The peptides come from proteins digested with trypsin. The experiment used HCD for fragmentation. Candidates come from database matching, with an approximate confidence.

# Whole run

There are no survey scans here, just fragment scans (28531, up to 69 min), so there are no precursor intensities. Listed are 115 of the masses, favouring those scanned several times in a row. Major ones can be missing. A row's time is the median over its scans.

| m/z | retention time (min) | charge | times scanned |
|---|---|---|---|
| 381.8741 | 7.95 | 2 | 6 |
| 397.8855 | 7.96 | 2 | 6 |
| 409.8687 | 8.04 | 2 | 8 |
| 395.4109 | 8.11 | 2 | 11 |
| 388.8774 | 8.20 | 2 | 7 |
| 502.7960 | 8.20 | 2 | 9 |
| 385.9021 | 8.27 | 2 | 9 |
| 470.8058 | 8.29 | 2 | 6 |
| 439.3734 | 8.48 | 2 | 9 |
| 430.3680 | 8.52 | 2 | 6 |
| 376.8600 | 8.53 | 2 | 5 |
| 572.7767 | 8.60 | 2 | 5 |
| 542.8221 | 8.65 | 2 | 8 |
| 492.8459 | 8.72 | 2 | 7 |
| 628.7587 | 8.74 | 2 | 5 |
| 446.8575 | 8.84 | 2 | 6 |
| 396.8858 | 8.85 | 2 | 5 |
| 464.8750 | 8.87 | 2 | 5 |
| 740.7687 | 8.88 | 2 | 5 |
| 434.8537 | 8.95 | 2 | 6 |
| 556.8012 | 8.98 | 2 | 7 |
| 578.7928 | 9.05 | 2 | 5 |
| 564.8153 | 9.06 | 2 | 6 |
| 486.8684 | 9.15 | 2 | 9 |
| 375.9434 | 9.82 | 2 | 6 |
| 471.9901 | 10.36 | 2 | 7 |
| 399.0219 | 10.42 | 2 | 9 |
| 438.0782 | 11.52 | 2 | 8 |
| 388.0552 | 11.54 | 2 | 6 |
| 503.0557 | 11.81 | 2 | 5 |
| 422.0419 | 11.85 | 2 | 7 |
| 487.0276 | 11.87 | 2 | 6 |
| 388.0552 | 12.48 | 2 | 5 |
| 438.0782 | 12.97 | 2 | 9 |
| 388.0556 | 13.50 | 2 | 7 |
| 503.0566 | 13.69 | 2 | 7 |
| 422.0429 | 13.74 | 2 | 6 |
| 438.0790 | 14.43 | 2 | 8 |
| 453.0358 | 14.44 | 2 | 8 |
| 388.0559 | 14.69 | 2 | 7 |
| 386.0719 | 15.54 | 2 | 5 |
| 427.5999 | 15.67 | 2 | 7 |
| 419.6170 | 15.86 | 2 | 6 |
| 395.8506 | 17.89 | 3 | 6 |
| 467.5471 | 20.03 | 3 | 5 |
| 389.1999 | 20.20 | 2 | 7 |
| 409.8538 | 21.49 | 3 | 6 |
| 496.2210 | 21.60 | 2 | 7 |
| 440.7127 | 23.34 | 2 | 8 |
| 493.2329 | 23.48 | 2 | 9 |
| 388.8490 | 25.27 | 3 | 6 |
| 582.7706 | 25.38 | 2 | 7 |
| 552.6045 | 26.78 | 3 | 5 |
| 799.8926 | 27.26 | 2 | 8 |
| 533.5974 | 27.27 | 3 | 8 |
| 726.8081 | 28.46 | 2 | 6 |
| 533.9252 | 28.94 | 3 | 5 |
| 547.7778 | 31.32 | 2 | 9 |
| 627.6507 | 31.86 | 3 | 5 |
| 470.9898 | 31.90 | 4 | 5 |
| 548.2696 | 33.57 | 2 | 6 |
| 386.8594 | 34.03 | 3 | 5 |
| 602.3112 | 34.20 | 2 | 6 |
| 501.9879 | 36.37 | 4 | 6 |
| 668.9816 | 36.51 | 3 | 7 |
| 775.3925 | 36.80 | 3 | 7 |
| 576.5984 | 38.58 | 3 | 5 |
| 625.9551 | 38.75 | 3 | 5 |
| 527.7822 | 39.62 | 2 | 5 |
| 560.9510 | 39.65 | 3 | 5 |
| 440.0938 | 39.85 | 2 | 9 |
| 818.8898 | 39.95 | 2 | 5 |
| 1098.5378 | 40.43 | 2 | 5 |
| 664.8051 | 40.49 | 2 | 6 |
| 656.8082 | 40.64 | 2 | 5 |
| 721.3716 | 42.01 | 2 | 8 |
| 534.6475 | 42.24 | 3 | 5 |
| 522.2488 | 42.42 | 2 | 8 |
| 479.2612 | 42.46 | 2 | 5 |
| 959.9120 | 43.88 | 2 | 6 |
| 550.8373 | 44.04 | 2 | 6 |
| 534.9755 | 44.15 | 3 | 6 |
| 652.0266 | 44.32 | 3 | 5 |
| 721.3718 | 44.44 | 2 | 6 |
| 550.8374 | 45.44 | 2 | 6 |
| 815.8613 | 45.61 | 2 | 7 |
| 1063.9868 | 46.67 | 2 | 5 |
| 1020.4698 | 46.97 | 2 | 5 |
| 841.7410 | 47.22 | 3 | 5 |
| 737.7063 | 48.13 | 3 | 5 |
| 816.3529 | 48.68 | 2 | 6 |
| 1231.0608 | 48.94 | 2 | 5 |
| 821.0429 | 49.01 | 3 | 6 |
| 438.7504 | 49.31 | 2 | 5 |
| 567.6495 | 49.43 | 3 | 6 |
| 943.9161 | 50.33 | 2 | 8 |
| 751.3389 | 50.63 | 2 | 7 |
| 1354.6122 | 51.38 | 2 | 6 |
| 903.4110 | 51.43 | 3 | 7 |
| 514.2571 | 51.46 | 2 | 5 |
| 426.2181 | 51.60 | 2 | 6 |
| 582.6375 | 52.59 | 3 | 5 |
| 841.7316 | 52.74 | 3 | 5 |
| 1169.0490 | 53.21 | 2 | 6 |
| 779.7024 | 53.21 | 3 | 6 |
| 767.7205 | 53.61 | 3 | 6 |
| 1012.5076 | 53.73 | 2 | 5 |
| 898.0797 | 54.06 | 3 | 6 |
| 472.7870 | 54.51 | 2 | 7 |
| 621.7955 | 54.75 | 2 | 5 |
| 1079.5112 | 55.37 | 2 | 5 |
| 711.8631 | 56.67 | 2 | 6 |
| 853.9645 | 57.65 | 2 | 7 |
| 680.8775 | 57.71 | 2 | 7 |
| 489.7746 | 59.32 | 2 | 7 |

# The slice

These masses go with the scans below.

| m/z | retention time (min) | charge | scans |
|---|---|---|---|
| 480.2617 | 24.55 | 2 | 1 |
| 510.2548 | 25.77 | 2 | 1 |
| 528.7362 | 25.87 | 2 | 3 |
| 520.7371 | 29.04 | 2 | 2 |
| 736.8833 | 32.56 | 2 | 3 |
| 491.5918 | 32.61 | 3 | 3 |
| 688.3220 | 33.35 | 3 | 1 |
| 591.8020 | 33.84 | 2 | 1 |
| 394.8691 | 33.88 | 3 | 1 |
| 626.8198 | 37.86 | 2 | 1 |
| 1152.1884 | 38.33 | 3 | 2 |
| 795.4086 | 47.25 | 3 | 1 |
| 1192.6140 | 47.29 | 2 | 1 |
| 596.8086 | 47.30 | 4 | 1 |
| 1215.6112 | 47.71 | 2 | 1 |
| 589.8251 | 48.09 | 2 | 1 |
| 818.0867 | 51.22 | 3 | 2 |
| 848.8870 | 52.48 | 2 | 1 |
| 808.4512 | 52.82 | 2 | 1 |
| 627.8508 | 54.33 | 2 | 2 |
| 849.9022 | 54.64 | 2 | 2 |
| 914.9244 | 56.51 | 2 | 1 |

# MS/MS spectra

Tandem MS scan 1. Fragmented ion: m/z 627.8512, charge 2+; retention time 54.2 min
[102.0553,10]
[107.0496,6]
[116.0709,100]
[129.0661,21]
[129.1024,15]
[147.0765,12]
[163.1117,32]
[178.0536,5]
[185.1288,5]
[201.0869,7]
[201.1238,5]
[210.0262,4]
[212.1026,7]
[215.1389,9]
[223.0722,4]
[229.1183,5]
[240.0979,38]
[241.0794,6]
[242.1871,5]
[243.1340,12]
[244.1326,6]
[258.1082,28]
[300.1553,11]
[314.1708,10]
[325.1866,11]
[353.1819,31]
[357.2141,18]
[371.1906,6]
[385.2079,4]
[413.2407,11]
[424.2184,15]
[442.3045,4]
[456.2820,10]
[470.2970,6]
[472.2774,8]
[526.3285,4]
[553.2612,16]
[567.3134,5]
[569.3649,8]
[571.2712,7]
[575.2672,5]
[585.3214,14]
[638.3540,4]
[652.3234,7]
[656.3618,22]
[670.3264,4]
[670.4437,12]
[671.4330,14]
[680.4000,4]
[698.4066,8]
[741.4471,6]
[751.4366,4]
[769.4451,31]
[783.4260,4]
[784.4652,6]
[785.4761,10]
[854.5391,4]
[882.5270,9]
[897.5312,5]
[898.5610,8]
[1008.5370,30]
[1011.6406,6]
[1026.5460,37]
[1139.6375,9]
Fragment assignments:
116.0709  y1+ +P
472.2774  y4+ +KDI
258.1082  b2+ +EQ
371.1906  b3+ +L
571.2712  b5+ +AE
783.4260  b7+ +VI
1026.5460  b9+ +KD
1139.6375  b10+ +I
240.0979  b2-H2O+
241.0794  b2-NH3+
353.1819  b3-H2O+
424.2184  b4-H2O+
553.2612  b5-H2O+
652.3234  b6-H2O+
1008.5370  b9-H2O+
102.0553  a1+
185.1288  int LA
201.0869  int AE
201.1238  int EV-CO
229.1183  int EV
242.1871  int IK
300.1553  int AEV
314.1708  int LAE
357.2141  int IKD
413.2407  int LAEV
456.2820  int VIKD
470.2970  int EVIK
Best hit: EQLAEVIKDIP, 99%

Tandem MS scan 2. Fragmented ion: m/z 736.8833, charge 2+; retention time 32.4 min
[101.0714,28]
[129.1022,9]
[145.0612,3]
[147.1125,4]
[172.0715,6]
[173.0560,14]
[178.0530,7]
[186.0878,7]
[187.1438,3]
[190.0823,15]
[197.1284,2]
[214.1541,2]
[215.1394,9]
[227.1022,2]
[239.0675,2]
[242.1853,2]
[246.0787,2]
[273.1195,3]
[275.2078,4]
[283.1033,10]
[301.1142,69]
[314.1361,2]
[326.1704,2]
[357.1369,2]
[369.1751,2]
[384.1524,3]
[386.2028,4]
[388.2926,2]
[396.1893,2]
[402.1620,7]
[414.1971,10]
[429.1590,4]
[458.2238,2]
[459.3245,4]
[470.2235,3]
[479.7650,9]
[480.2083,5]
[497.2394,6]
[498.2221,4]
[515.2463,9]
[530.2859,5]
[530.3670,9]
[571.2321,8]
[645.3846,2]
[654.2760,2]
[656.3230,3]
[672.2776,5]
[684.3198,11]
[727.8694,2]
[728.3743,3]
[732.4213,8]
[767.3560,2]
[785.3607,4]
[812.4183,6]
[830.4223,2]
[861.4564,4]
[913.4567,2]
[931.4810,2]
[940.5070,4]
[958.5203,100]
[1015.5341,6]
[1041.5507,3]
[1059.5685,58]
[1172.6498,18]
Fragment assignments:
147.1125  y1+ +K
275.2078  y2+ +K
388.2926  y3+ +L
459.3245  y4+ +A
530.3670  y5+ +A
645.3846  y6+ +D
732.4213  y7+ +S
861.4564  y8+ +E
958.5203  y9+ +P
479.7650  y9++
1059.5685  y10+ +T
530.2859  y10++
1172.6498  y11+ +I
173.0560  b2+ +DG
301.1142  b3+ +Q
414.1971  b4+ +I
515.2463  b5+ +T
129.1022  y1-H2O+
940.5070  y9-H2O+
1041.5507  y10-H2O+
283.1033  b3-H2O+
396.1893  b4-H2O+
497.2394  b5-H2O+
498.2221  b5-NH3+
145.0612  a2+
273.1195  a3+
386.2028  a4+
727.8694  parent-H2O++
728.3743  parent-NH3++
186.0878  int GQ
187.1438  int IT-CO
197.1284  int IT-H2O
215.1394  int IT
227.1022  int PE
242.1853  int LK
314.1361  int PES
429.1590  int PESD
571.2321  int PESDAA
101.0714  imm Q
Best hit: DGQITPESDAALKK, 99%

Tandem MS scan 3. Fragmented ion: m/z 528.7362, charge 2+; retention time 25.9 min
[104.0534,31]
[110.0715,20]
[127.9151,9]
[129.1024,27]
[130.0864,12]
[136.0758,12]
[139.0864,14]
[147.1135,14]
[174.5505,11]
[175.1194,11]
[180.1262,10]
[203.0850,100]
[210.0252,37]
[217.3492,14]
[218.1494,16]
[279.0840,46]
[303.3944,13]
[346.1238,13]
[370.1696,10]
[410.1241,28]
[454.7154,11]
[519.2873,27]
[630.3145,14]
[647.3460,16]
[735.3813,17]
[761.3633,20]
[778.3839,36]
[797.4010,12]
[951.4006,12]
Fragment assignments:
147.1135  y1+ +K
218.1494  y2+ +A
519.2873  y5+ +SGR(cit)
647.3460  y6+ +Q
778.3839  y7+ +M
279.0840  b2+ +MM(ox)
410.1241  b3+ +M
129.1024  y1-H2O+
130.0864  y1-NH3+
630.3145  y6-NH3+
761.3633  y7-NH3+
346.1238  b3-CH4SO+
104.0534  imm M
Best hit: MM(ox)MQSGR(cit)AK, 50%; or M(ox)MMQSGR(cit)AK, 40%
The peaks do not settle the modification site.

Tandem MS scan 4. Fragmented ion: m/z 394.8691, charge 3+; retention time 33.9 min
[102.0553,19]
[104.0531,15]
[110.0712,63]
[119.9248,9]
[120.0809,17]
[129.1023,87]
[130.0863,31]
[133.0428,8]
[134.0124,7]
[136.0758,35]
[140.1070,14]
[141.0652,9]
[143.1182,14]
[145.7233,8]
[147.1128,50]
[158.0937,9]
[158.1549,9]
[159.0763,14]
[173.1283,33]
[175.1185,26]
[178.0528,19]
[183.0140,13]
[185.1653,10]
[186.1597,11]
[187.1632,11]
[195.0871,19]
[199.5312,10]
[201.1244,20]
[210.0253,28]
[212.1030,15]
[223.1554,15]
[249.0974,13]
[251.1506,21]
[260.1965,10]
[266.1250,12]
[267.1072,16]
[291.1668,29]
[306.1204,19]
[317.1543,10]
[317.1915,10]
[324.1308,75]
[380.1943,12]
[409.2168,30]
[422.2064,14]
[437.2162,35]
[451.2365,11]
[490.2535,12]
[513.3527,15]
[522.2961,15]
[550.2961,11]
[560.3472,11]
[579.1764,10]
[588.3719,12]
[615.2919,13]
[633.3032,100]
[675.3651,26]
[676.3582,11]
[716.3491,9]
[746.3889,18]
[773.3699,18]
Fragment assignments:
147.1128  y1+ +K
291.1668  y3+ +GS
422.2064  y4+ +M
633.3032  y6+ +PN
317.1543  y6++
746.3889  y7+ +I
437.2162  b4+
550.2961  b5+ +I
129.1023  y1-H2O+
130.0863  y1-NH3+
615.2919  y6-H2O+
143.1182  a2+
409.2168  a4+
306.1204  int GEH-H2O
324.1308  int GEH
380.1943  int EHI
102.0553  imm E
104.0531  imm M
110.0712  imm H
Best hit: LGEHIPNMGSK, 98%

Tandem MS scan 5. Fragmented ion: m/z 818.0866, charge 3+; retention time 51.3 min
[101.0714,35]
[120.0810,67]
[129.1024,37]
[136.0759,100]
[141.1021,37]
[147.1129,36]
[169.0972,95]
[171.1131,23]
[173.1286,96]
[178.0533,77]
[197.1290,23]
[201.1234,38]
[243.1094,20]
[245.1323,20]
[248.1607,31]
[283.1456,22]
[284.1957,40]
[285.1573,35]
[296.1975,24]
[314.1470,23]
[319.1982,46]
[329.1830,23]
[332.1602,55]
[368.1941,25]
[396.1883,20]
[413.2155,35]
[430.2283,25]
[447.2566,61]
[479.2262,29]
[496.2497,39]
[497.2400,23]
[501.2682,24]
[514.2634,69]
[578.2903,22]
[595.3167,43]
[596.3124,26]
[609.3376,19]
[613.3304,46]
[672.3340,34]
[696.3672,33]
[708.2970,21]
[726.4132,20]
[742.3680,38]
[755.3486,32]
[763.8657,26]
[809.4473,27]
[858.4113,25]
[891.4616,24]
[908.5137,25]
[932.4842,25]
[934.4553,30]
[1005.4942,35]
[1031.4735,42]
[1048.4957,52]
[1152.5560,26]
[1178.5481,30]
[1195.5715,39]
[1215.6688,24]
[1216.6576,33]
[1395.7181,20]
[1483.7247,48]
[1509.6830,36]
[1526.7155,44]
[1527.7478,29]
Fragment assignments:
147.1129  y1+ +K
248.1607  y2+ +T
319.1982  y3+ +A
447.2566  y4+ +Q
934.4553  y8+
1048.4957  y9+ +N
1195.5715  y10+ +F
1526.7155  y13+ +PAY
763.8657  y13++
201.1234  b2+ +TV
329.1830  b3+ +Q
514.2634  b5+ +NA
613.3304  b6+ +V
726.4132  b7+ +I
129.1024  y1-H2O+
430.2283  y4-NH3+
1031.4735  y9-NH3+
1178.5481  y10-NH3+
755.3486  y13-NH3++
496.2497  b5-H2O+
497.2400  b5-NH3+
595.3167  b6-H2O+
809.4473  b8-H2O+
908.5137  b9-H2O+
173.1286  a2+
141.1021  int PA-CO
169.0972  int PA
171.1131  int AV
197.1290  int VP
243.1094  int QN
284.1957  int AVI
285.1573  int NAV
314.1470  int QNA
332.1602  int PAY
413.2155  int VQNA
479.2262  int PAYF
708.2970  int PAYFND
101.0714  imm Q
120.0810  imm F
136.0759  imm Y
Best hit: TVQNAVITVPAYFNDSQR(cit)QATK, 90%

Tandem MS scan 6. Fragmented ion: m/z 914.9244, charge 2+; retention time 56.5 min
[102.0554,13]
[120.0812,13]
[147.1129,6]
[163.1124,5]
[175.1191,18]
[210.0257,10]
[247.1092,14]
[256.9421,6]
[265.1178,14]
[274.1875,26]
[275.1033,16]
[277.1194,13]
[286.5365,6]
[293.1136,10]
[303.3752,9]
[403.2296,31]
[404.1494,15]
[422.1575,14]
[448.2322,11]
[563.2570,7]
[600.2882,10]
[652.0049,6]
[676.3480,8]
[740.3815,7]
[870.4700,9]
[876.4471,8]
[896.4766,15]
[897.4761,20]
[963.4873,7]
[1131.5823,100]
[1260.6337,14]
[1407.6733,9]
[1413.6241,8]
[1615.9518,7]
Fragment assignments:
175.1191  y1+ +R
448.2322  y3+ +IC(cam)
563.2570  y4+ +D
676.3480  y5+ +L
876.4471  y7+ +TV
963.4873  y8+ +S
1131.5823  y10+ +PA
1260.6337  y11+ +E
1407.6733  y12+ +F
293.1136  b2+ +EY
422.1575  b3+ +E
275.1033  b2-H2O+
404.1494  b3-H2O+
102.0554  a1+
265.1178  a2+
277.1194  int EF
120.0812  imm F
Best hit: EYEFEPASTVLDIC(cam)R, 99%

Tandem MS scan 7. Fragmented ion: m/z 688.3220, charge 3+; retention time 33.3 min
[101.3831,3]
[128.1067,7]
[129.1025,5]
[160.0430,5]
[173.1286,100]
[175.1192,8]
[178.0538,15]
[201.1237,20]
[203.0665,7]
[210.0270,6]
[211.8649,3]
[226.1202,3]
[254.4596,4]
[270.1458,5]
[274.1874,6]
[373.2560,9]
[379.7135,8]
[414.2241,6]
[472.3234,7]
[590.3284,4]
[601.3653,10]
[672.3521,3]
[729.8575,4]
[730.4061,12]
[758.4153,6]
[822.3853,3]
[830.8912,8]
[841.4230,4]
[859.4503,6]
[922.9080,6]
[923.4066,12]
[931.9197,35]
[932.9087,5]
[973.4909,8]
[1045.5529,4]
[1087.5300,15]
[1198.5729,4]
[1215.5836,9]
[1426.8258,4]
Fragment assignments:
175.1192  y1+ +R
274.1874  y2+ +V
373.2560  y3+ +V
472.3234  y4+ +V
601.3653  y5+ +E
730.4061  y6+ +E
859.4503  y7+ +E
973.4909  y8+ +N
1087.5300  y9+ +N
1215.5836  y10+ +Q
672.3521  y11++ +K
729.8575  y12++ +D
830.8912  y14++ +SD
931.9197  y16++ +SD
201.1237  b2+ +SI
1198.5729  y10-NH3+
822.3853  y14-NH3++
922.9080  y16-H2O++
923.4066  y16-NH3++
270.1458  b3-H2O+
173.1286  a2+
203.0665  int SD
Best hit: SISDSDDKQNNEEEVVVR, 99%

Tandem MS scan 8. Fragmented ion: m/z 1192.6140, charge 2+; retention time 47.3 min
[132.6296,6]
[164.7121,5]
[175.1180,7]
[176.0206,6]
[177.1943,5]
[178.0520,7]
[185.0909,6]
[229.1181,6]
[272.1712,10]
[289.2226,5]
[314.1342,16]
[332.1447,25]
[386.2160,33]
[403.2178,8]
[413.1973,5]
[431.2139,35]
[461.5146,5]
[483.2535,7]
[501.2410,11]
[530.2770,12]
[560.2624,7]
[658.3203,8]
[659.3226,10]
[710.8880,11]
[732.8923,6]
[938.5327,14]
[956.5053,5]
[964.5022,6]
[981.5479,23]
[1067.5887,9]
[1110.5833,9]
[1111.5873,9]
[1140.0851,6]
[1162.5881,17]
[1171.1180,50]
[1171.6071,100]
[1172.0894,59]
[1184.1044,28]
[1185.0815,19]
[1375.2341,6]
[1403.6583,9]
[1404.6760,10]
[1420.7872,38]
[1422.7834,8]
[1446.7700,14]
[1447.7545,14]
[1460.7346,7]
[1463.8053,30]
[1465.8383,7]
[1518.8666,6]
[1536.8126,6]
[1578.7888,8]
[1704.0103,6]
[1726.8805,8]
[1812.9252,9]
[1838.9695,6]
Fragment assignments:
175.1180  y1+ +R
272.1712  y2+ +P
386.2160  y3+ +N
501.2410  y4+ +D
658.3203  y5+ +R(cit)
981.5479  y8+ +PLL
1110.5833  y9+ +E
1463.8053  y12+ +PQK
332.1447  b3+ +TTE
431.2139  b4+ +V
530.2770  b5+ +V
659.3226  b6+ +E
1403.6583  b12+
1726.8805  b15+ +PLL
964.5022  y8-NH3+
1446.7700  y12-NH3+
185.0909  b2-H2O+
314.1342  b3-H2O+
413.1973  b4-H2O+
403.2178  a4+
1184.1044  parent-NH3++
483.2535  int PQKE
1111.5873  y9+ isotope
Best hit: TTEVVEFDPQKEPLLR(cit)DNPR, 85%

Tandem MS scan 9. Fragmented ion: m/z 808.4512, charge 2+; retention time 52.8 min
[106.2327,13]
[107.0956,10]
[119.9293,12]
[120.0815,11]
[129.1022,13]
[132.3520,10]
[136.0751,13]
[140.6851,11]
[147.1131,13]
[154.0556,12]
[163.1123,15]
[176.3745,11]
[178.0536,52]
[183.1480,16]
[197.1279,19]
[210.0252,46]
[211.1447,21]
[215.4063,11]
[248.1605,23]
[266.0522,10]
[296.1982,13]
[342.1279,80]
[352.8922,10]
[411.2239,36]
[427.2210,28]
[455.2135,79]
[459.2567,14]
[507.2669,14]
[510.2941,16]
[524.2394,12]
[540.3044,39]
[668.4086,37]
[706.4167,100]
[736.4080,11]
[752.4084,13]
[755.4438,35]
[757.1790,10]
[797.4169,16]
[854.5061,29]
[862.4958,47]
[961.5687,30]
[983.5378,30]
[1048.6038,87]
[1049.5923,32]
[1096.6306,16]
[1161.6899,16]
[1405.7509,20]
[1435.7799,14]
Fragment assignments:
147.1131  y1+ +K
248.1605  y2+ +T
411.2239  y3+ +Y
510.2941  y4+ +V
706.4167  y6+ +PV
862.4958  y8+ +GV
961.5687  y9+ +V
1048.6038  y10+ +S
1161.6899  y11+ +I
1405.7509  y13+ +ED
211.1447  b2+ +LP
455.2135  b4+ +ED
129.1022  y1-H2O+
183.1480  a2+
427.2210  a4+
197.1279  int VP
296.1982  int VPV
342.1279  int PED
459.2567  int PVVY
136.0751  imm Y
Best hit: LPEDISVGVPVVYTK, 99%

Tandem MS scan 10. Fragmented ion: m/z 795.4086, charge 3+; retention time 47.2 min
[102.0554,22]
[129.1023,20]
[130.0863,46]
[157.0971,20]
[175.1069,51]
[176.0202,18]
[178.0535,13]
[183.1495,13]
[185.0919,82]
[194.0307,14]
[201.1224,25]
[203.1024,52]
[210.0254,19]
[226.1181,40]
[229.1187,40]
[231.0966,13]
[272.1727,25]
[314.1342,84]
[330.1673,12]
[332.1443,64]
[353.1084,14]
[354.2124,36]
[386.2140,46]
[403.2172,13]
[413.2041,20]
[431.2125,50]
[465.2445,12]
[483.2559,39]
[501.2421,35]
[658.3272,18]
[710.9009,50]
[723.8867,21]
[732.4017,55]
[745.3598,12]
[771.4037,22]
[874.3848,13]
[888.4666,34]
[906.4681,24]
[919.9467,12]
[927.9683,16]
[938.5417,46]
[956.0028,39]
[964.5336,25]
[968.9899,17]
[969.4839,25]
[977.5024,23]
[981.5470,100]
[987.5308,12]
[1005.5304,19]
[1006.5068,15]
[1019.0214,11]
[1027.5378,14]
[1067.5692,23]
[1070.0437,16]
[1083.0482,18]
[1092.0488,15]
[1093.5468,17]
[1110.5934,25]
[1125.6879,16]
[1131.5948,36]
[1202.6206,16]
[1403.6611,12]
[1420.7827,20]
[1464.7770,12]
The same neutral mass as scan 8, at another charge and at about the same time. Shared peaks include that scan's b4+, b12+, y2+, y3+, y4+, y5+, y8+ and y9+.
Fragment assignments:
272.1727  y2+ +PR
386.2140  y3+ +N
501.2421  y4+ +D
658.3272  y5+ +R(cit)
771.4037  y6+ +L
981.5470  y8+ +PL
1110.5934  y9+ +E
732.4017  y12++ +PQK
927.9683  y15++ +EFD
977.5024  y16++ +V
203.1024  b2+ +TT
332.1443  b3+ +E
431.2125  b4+ +V
1403.6611  b12+
723.8867  y12-NH3++
968.9899  y16-NH3++
1083.0482  y18-NH3++
185.0919  b2-H2O+
314.1342  b3-H2O+
413.2041  b4-H2O+
175.1069  a2+
403.2172  a4+
201.1224  int EV-CO
226.1181  int PQ
229.1187  int EV
231.0966  int TE
330.1673  int TEV
354.2124  int PQK
483.2559  int PQKE
102.0554  imm E
969.4839  y16-NH3++ isotope
Best hit: TTEVVEFDPQKEPLLR(cit)DNPR, 90%

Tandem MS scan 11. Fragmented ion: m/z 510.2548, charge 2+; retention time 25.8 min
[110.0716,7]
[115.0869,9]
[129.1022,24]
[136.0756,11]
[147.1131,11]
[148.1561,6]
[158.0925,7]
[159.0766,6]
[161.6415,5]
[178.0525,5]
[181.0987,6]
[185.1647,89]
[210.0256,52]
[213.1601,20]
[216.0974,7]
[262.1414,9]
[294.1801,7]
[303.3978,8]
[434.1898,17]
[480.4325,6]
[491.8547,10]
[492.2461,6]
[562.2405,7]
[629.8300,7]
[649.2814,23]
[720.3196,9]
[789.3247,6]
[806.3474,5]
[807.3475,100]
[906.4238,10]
Fragment assignments:
147.1131  y1+ +K
262.1414  y2+ +D
434.1898  y4+ +GD
562.2405  y5+ +Q
649.2814  y6+ +S
720.3196  y7+ +A
807.3475  y8+ +S
906.4238  y9+ +V
213.1601  b2+ +LV
129.1022  y1-H2O+
185.1647  a2+
159.0766  int SA
216.0974  int SQ
Best hit: LVSASQGDDK, 99%

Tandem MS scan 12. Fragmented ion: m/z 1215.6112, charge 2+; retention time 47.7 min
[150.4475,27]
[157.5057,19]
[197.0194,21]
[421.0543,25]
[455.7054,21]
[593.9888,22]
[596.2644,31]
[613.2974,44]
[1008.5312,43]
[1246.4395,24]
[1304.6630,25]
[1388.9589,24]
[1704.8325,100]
Fragment assignments:
1008.5312  y10+
1304.6630  y14+
1704.8325  y18+
613.2974  b6+
596.2644  b6-NH3+
Best hit: NLENAAIPDSTPAGAPSLKPDGPPT, 60%

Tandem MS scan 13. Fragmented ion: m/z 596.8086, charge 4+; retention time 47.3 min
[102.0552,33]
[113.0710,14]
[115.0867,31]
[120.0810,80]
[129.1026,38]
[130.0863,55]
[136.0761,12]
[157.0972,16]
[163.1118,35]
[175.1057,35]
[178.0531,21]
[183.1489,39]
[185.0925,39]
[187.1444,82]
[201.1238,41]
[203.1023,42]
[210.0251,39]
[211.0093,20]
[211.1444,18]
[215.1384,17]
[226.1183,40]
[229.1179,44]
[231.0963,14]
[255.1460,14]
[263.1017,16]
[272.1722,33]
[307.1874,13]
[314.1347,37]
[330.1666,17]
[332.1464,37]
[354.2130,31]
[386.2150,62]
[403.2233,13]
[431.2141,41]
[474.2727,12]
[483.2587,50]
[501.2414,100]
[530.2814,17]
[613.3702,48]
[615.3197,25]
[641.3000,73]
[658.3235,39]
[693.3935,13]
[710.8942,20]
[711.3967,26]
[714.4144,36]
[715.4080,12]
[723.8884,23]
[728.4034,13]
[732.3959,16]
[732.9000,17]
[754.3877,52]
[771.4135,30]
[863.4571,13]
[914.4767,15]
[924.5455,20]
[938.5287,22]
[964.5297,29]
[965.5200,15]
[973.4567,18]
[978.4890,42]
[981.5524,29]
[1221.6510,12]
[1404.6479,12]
Same neutral mass as scan 10, in a different charge state and at about the same time. Recurring here: scan 10's b4+, y2+, y3+, y4+, y5+, y6+, y8+ and y12++.
Fragment assignments:
272.1722  y2+ +PR
386.2150  y3+ +N
501.2414  y4+ +D
658.3235  y5+ +R(cit)
771.4135  y6+ +L
981.5524  y8+ +PL
732.3959  y12++
863.4571  y14++ +FD
203.1023  b2+ +TT
332.1464  b3+ +E
431.2141  b4+ +V
530.2814  b5+ +V
255.1460  y2-NH3+
641.3000  y5-NH3+
754.3877  y6-NH3+
964.5297  y8-NH3+
1221.6510  y10-NH3+
723.8884  y12-NH3++
185.0925  b2-H2O+
314.1347  b3-H2O+
175.1057  a2+
183.1489  int PL-CO
201.1238  int EV-CO
211.1444  int PL
226.1183  int PQ
229.1179  int EV
231.0963  int TE
263.1017  int FD
330.1666  int TEV
354.2130  int PQK
483.2587  int PQKE
693.3935  int PQKEPL
102.0552  imm E
120.0810  imm F
732.9000  y12++ isotope
Best hit: TTEVVEFDPQKEPLLR(cit)DNPR, 90%

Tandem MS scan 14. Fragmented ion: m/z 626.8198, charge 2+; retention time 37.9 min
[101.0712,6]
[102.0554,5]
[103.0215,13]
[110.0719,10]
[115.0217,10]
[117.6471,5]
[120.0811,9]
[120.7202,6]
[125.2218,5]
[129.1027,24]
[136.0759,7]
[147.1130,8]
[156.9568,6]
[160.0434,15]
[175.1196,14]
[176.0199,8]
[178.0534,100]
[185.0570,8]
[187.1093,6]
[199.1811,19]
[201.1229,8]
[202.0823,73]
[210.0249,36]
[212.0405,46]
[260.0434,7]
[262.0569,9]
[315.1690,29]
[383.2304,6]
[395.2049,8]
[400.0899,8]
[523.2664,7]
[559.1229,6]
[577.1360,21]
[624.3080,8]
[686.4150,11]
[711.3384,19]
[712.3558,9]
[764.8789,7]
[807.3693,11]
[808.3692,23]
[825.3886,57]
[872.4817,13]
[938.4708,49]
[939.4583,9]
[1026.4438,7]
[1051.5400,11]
Fragment assignments:
175.1196  y1+ +R
395.2049  y3+ +YG
523.2664  y4+ +Q
624.3080  y5+ +T
711.3384  y6+ +S
825.3886  y7+ +N
938.4708  y8+ +L
1051.5400  y9+ +L
202.0823  b2+ +SN
315.1690  b3+ +L
807.3693  y7-H2O+
808.3692  y7-NH3+
185.0570  b2-NH3+
712.3558  b7-H2O+
101.0712  imm Q
136.0759  imm Y
Best hit: SNLLNSTQYGR, 99%

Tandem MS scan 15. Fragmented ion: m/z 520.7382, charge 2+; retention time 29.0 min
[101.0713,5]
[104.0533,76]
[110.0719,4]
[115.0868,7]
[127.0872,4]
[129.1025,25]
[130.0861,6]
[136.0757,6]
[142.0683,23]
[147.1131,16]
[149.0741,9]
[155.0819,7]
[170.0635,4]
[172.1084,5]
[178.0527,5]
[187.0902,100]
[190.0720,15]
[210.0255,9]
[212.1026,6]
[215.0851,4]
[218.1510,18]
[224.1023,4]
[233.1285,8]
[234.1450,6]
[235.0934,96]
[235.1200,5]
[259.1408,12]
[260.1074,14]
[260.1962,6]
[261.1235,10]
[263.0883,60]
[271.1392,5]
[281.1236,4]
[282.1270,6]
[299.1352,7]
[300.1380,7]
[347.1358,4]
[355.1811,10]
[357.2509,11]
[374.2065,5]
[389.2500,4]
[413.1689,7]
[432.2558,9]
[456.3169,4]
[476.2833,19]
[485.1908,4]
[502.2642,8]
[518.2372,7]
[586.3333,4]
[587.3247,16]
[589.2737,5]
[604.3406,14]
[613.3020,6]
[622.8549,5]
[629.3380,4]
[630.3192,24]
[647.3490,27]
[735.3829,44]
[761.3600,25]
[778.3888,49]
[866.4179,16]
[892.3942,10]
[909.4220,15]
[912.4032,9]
Fragment assignments:
147.1131  y1+ +K
218.1510  y2+ +A
432.2558  y4+ +GR(cit)
647.3490  y6+ +QS
778.3888  y7+ +M
909.4220  y8+ +M
263.0883  b2+ +MM
129.1025  y1-H2O+
130.0861  y1-NH3+
502.2642  y5-NH3+
629.3380  y6-H2O+
630.3192  y6-NH3+
761.3600  y7-NH3+
892.3942  y8-NH3+
235.0934  a2+
260.1074  int MQ
347.1358  int MQS
101.0713  imm Q
104.0533  imm M
Best hit: MMMQSGR(cit)AK, 90%

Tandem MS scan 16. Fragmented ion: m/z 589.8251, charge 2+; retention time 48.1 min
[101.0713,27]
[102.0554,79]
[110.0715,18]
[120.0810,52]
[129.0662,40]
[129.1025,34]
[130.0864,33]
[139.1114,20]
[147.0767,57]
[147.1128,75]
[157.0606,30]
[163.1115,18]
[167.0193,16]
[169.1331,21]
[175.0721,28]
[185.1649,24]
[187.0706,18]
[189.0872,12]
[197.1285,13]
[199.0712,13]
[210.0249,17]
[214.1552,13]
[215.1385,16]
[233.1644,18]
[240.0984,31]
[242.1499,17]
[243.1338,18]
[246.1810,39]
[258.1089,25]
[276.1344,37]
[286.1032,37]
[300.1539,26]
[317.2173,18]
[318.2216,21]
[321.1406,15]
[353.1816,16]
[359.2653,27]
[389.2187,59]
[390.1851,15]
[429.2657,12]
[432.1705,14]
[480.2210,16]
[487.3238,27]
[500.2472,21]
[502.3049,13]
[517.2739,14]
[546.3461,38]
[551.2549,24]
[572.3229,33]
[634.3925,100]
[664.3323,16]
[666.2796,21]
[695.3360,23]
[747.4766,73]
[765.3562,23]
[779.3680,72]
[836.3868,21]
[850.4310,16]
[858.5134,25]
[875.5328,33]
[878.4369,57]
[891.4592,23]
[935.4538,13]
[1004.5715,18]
Fragment assignments:
147.1128  y1+ +K
246.1810  y2+ +V
359.2653  y3+ +I
487.3238  y4+ +Q
634.3925  y5+ +F
747.4766  y6+ +L
875.5328  y7+ +Q
1004.5715  y8+ +E
175.0721  b2+ +SS
432.1705  b4+ +EQ
129.1025  y1-H2O+
130.0864  y1-NH3+
858.5134  y7-NH3+
157.0606  b2-H2O+
286.1032  b3-H2O+
147.0767  a2+
389.2187  int QLF
502.3049  int LFQI
517.2739  int QLFQ
101.0713  imm Q
102.0554  imm E
120.0810  imm F
Best hit: SSEQLFQIVK, 99%

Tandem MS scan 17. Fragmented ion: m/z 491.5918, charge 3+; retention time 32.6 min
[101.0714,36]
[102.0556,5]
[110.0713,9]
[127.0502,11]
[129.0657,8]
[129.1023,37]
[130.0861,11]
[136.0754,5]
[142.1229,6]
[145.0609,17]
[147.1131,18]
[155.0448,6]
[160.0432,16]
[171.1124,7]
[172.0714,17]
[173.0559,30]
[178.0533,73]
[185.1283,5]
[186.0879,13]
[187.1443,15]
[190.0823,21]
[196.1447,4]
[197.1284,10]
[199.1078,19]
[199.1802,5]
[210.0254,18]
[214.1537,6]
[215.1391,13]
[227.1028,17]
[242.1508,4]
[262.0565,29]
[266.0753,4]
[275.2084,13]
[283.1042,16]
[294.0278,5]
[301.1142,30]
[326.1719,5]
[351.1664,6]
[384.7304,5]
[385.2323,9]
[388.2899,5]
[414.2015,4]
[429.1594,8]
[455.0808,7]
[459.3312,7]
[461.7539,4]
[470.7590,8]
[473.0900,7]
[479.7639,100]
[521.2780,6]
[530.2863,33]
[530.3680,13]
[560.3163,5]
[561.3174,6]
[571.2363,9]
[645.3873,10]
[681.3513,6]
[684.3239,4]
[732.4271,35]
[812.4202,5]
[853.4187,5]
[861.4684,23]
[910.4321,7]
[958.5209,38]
Same neutral mass as scan 2, in a different charge state and at about the same time. The peaks in common include scan 2's y4+, y5+, y6+, y7+, y8+, y9+, y9++ and y10++.
Fragment assignments:
147.1131  y1+ +K
275.2084  y2+ +K
388.2899  y3+ +L
459.3312  y4+ +A
530.3680  y5+ +A
645.3873  y6+ +D
732.4271  y7+ +S
861.4684  y8+ +E
958.5209  y9+ +P
479.7639  y9++
530.2863  y10++ +T
173.0559  b2+ +DG
301.1142  b3+ +Q
414.2015  b4+ +I
129.1023  y1-H2O+
130.0861  y1-NH3+
470.7590  y9-H2O++
521.2780  y10-H2O++
155.0448  b2-H2O+
283.1042  b3-H2O+
145.0609  a2+
171.1124  int TP-CO
185.1283  int AL
186.0879  int GQ
187.1443  int IT-CO
197.1284  int IT-H2O
199.1078  int TP
214.1537  int QI-CO
215.1391  int IT
227.1028  int PE
242.1508  int QI
429.1594  int PESD
571.2363  int PESDAA
101.0714  imm Q
102.0556  imm E
Best hit: DGQITPESDAALKK, 99%

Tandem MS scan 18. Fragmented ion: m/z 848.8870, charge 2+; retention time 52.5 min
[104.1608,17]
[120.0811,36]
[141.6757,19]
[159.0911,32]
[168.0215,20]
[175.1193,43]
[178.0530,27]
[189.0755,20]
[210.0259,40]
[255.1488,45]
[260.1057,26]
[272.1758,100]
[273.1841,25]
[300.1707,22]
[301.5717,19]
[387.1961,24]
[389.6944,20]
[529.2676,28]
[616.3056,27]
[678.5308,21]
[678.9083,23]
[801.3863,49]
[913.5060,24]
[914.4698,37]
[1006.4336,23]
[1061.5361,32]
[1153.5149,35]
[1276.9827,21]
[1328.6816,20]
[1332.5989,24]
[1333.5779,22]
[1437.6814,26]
Fragment assignments:
175.1193  y1+ +R
529.2676  y4+ +PEQ
616.3056  y5+ +S
801.3863  y7+ +NA
914.4698  y8+ +L
1061.5361  y9+ +F
1437.6814  y12+ +FND
260.1057  b2+ +VC(cam)
120.0811  imm F
Best hit: VC(cam)FNDFLNASPEQR, 99%

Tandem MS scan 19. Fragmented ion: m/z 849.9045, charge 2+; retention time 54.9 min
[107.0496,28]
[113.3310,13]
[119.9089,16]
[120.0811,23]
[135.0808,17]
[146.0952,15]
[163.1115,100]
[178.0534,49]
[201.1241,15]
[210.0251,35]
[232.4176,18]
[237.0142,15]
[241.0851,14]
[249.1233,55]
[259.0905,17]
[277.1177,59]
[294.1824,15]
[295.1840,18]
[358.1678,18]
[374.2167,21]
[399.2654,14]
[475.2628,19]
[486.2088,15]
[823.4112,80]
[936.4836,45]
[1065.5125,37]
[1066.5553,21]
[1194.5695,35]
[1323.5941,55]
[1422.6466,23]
Fragment assignments:
374.2167  y4+
475.2628  y5+ +T
823.4112  y8+ +SNF
936.4836  y9+ +I
1065.5125  y10+ +E
1194.5695  y11+ +E
1323.5941  y12+ +E
277.1177  b2+ +EF
249.1233  a2+
201.1241  int IS
259.0905  int EE
120.0811  imm F
Best hit: EFVEEEISNFTAAGR, 99%

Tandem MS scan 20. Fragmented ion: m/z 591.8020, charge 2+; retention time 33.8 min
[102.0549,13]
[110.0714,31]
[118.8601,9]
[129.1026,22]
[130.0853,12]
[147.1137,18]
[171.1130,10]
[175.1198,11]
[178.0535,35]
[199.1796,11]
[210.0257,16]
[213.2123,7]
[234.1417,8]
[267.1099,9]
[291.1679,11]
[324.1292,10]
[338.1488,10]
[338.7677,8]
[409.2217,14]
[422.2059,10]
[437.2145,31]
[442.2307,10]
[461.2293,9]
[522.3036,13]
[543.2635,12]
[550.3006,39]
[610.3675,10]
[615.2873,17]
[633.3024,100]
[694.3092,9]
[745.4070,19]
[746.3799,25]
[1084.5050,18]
Same neutral mass as scan 4, in a different charge state and at about the same time. Shared peaks include scan 4's b4+, b5+, y1+, y3+, y4+, y6+ and y7+.
Fragment assignments:
147.1137  y1+ +K
234.1417  y2+ +S
291.1679  y3+ +G
422.2059  y4+ +M
633.3024  y6+ +PN
746.3799  y7+ +I
442.2307  y8++ +H
171.1130  b2+ +LG
437.2145  b4+ +EH
550.3006  b5+ +I
129.1026  y1-H2O+
130.0853  y1-NH3+
615.2873  y6-H2O+
409.2217  a4+
522.3036  a5+
267.1099  int EH
324.1292  int GEH
102.0549  imm E
110.0714  imm H
Best hit: LGEHIPNMGSK, 99%

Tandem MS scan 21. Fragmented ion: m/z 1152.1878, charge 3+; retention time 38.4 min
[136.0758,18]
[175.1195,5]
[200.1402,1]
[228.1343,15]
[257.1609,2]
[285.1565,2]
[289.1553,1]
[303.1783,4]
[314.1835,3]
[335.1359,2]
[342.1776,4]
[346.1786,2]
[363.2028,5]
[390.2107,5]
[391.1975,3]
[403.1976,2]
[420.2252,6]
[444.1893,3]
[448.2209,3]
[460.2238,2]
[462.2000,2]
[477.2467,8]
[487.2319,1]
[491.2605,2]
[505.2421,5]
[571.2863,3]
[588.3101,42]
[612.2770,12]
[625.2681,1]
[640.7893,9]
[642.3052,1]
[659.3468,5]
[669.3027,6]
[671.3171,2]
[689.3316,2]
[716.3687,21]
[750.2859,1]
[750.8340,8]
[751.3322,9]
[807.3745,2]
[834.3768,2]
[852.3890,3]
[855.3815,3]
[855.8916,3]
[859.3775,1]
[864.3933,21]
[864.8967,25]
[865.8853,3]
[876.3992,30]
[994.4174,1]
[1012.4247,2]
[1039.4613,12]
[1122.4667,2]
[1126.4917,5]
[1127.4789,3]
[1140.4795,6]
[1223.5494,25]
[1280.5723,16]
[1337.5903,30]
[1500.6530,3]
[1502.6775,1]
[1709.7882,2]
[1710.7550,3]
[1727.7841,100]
Fragment assignments: no ion series assigned
Best hit: no peptide assigned

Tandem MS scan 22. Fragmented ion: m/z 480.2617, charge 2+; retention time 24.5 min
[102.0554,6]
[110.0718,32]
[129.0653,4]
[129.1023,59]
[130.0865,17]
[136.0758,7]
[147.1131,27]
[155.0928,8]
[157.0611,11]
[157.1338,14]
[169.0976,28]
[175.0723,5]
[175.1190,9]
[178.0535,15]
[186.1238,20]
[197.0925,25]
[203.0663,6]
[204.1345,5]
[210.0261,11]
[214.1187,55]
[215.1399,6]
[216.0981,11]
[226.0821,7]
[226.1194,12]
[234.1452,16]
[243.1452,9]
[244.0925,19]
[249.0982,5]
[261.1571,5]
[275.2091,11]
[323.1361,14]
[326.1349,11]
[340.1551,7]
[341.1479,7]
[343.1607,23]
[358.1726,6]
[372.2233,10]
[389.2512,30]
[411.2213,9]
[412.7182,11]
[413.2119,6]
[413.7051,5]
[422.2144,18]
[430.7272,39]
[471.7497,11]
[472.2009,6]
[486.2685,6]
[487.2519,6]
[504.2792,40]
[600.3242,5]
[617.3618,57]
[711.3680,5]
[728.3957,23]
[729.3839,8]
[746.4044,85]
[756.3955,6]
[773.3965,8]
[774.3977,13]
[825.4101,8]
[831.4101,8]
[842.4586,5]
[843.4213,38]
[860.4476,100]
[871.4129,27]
Fragment assignments:
147.1131  y1+ +K
275.2091  y2+ +K
389.2512  y3+ +N
504.2792  y4+ +D
617.3618  y5+ +L
746.4044  y6+ +E
860.4476  y7+ +N
430.7272  y7++
214.1187  b2+ +VN
343.1607  b3+ +E
129.1023  y1-H2O+
130.0865  y1-NH3+
372.2233  y3-NH3+
486.2685  y4-H2O+
487.2519  y4-NH3+
728.3957  y6-H2O+
729.3839  y6-NH3+
843.4213  y7-NH3+
422.2144  y7-NH3++
197.0925  b2-NH3+
326.1349  b3-NH3+
186.1238  a2+
471.7497  parent-NH3++
216.0981  int NE-CO
226.0821  int NE-H2O
243.1452  int NK
244.0925  int NE
358.1726  int DNK
472.2009  int NELD
102.0554  imm E
Best hit: VNELDNKK, 99%

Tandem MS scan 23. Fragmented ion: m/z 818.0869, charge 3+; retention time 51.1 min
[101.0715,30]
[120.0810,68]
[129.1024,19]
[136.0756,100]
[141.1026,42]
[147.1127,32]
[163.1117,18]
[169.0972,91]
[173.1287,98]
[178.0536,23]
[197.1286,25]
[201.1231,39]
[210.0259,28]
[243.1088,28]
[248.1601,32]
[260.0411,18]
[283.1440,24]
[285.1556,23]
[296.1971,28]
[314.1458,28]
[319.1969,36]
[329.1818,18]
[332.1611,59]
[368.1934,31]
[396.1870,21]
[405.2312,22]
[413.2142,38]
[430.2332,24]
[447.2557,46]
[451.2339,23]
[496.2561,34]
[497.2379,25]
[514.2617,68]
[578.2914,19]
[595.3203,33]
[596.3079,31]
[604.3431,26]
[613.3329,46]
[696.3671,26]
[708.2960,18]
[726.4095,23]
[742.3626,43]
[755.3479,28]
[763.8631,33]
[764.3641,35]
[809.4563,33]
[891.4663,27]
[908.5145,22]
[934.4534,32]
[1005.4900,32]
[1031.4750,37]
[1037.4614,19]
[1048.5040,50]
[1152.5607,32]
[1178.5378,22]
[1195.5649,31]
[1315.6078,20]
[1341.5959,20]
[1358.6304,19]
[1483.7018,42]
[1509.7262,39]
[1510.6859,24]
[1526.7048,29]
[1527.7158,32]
Same precursor as scan 5 and at about the same time. The peaks in common include that scan's y1+, y2+, y3+, y4+, y8+, y9+, y10+ and y13++.
Fragment assignments:
147.1127  y1+ +K
248.1601  y2+ +T
319.1969  y3+ +A
447.2557  y4+ +Q
604.3431  y5+ +R(cit)
934.4534  y8+ +DSQ
1048.5040  y9+ +N
1195.5649  y10+ +F
1358.6304  y11+ +Y
763.8631  y13++ +PA
201.1231  b2+ +TV
329.1818  b3+ +Q
514.2617  b5+ +NA
613.3329  b6+ +V
726.4095  b7+ +I
129.1024  y1-H2O+
430.2332  y4-NH3+
1031.4750  y9-NH3+
1178.5378  y10-NH3+
1341.5959  y11-NH3+
755.3479  y13-NH3++
496.2561  b5-H2O+
497.2379  b5-NH3+
595.3203  b6-H2O+
596.3079  b6-NH3+
809.4563  b8-H2O+
908.5145  b9-H2O+
173.1287  a2+
141.1026  int PA-CO
169.0972  int PA
197.1286  int VP
243.1088  int QN
285.1556  int NAV
314.1458  int QNA
332.1611  int PAY
413.2142  int VQNA
708.2960  int PAYFND
101.0715  imm Q
120.0810  imm F
136.0756  imm Y
764.3641  y13++ isotope
Best hit: TVQNAVITVPAYFNDSQR(cit)QATK, 90%

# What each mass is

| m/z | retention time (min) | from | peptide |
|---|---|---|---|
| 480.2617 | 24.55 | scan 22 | VNELDNKK |
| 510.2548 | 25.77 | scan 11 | LVSASQGDDK |
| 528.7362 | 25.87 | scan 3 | MM(ox)MQSGR(cit)AK (site uncertain) |
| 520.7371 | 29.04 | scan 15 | MMMQSGR(cit)AK |
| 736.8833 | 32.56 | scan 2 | DGQITPESDAALKK |
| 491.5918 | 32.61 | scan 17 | DGQITPESDAALKK |
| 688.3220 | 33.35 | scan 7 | SISDSDDKQNNEEEVVVR |
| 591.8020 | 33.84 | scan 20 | LGEHIPNMGSK |
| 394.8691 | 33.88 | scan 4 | LGEHIPNMGSK |
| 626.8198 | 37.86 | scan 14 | SNLLNSTQYGR |
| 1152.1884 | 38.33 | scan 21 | not assigned |
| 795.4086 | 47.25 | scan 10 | TTEVVEFDPQKEPLLR(cit)DNPR |
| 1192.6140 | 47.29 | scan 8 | TTEVVEFDPQKEPLLR(cit)DNPR |
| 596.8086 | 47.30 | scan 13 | TTEVVEFDPQKEPLLR(cit)DNPR |
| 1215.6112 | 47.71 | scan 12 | NLENAAIPDSTPAGAPSLKPDGPPT (uncertain) |
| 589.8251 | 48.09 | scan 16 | SSEQLFQIVK |
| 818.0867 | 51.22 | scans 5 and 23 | TVQNAVITVPAYFNDSQR(cit)QATK |
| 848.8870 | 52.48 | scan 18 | VC(cam)FNDFLNASPEQR |
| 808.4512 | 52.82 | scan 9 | LPEDISVGVPVVYTK |
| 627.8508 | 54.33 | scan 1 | EQLAEVIKDIP |
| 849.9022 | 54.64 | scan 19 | EFVEEEISNFTAAGR |
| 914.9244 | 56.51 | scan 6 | EYEFEPASTVLDIC(cam)R |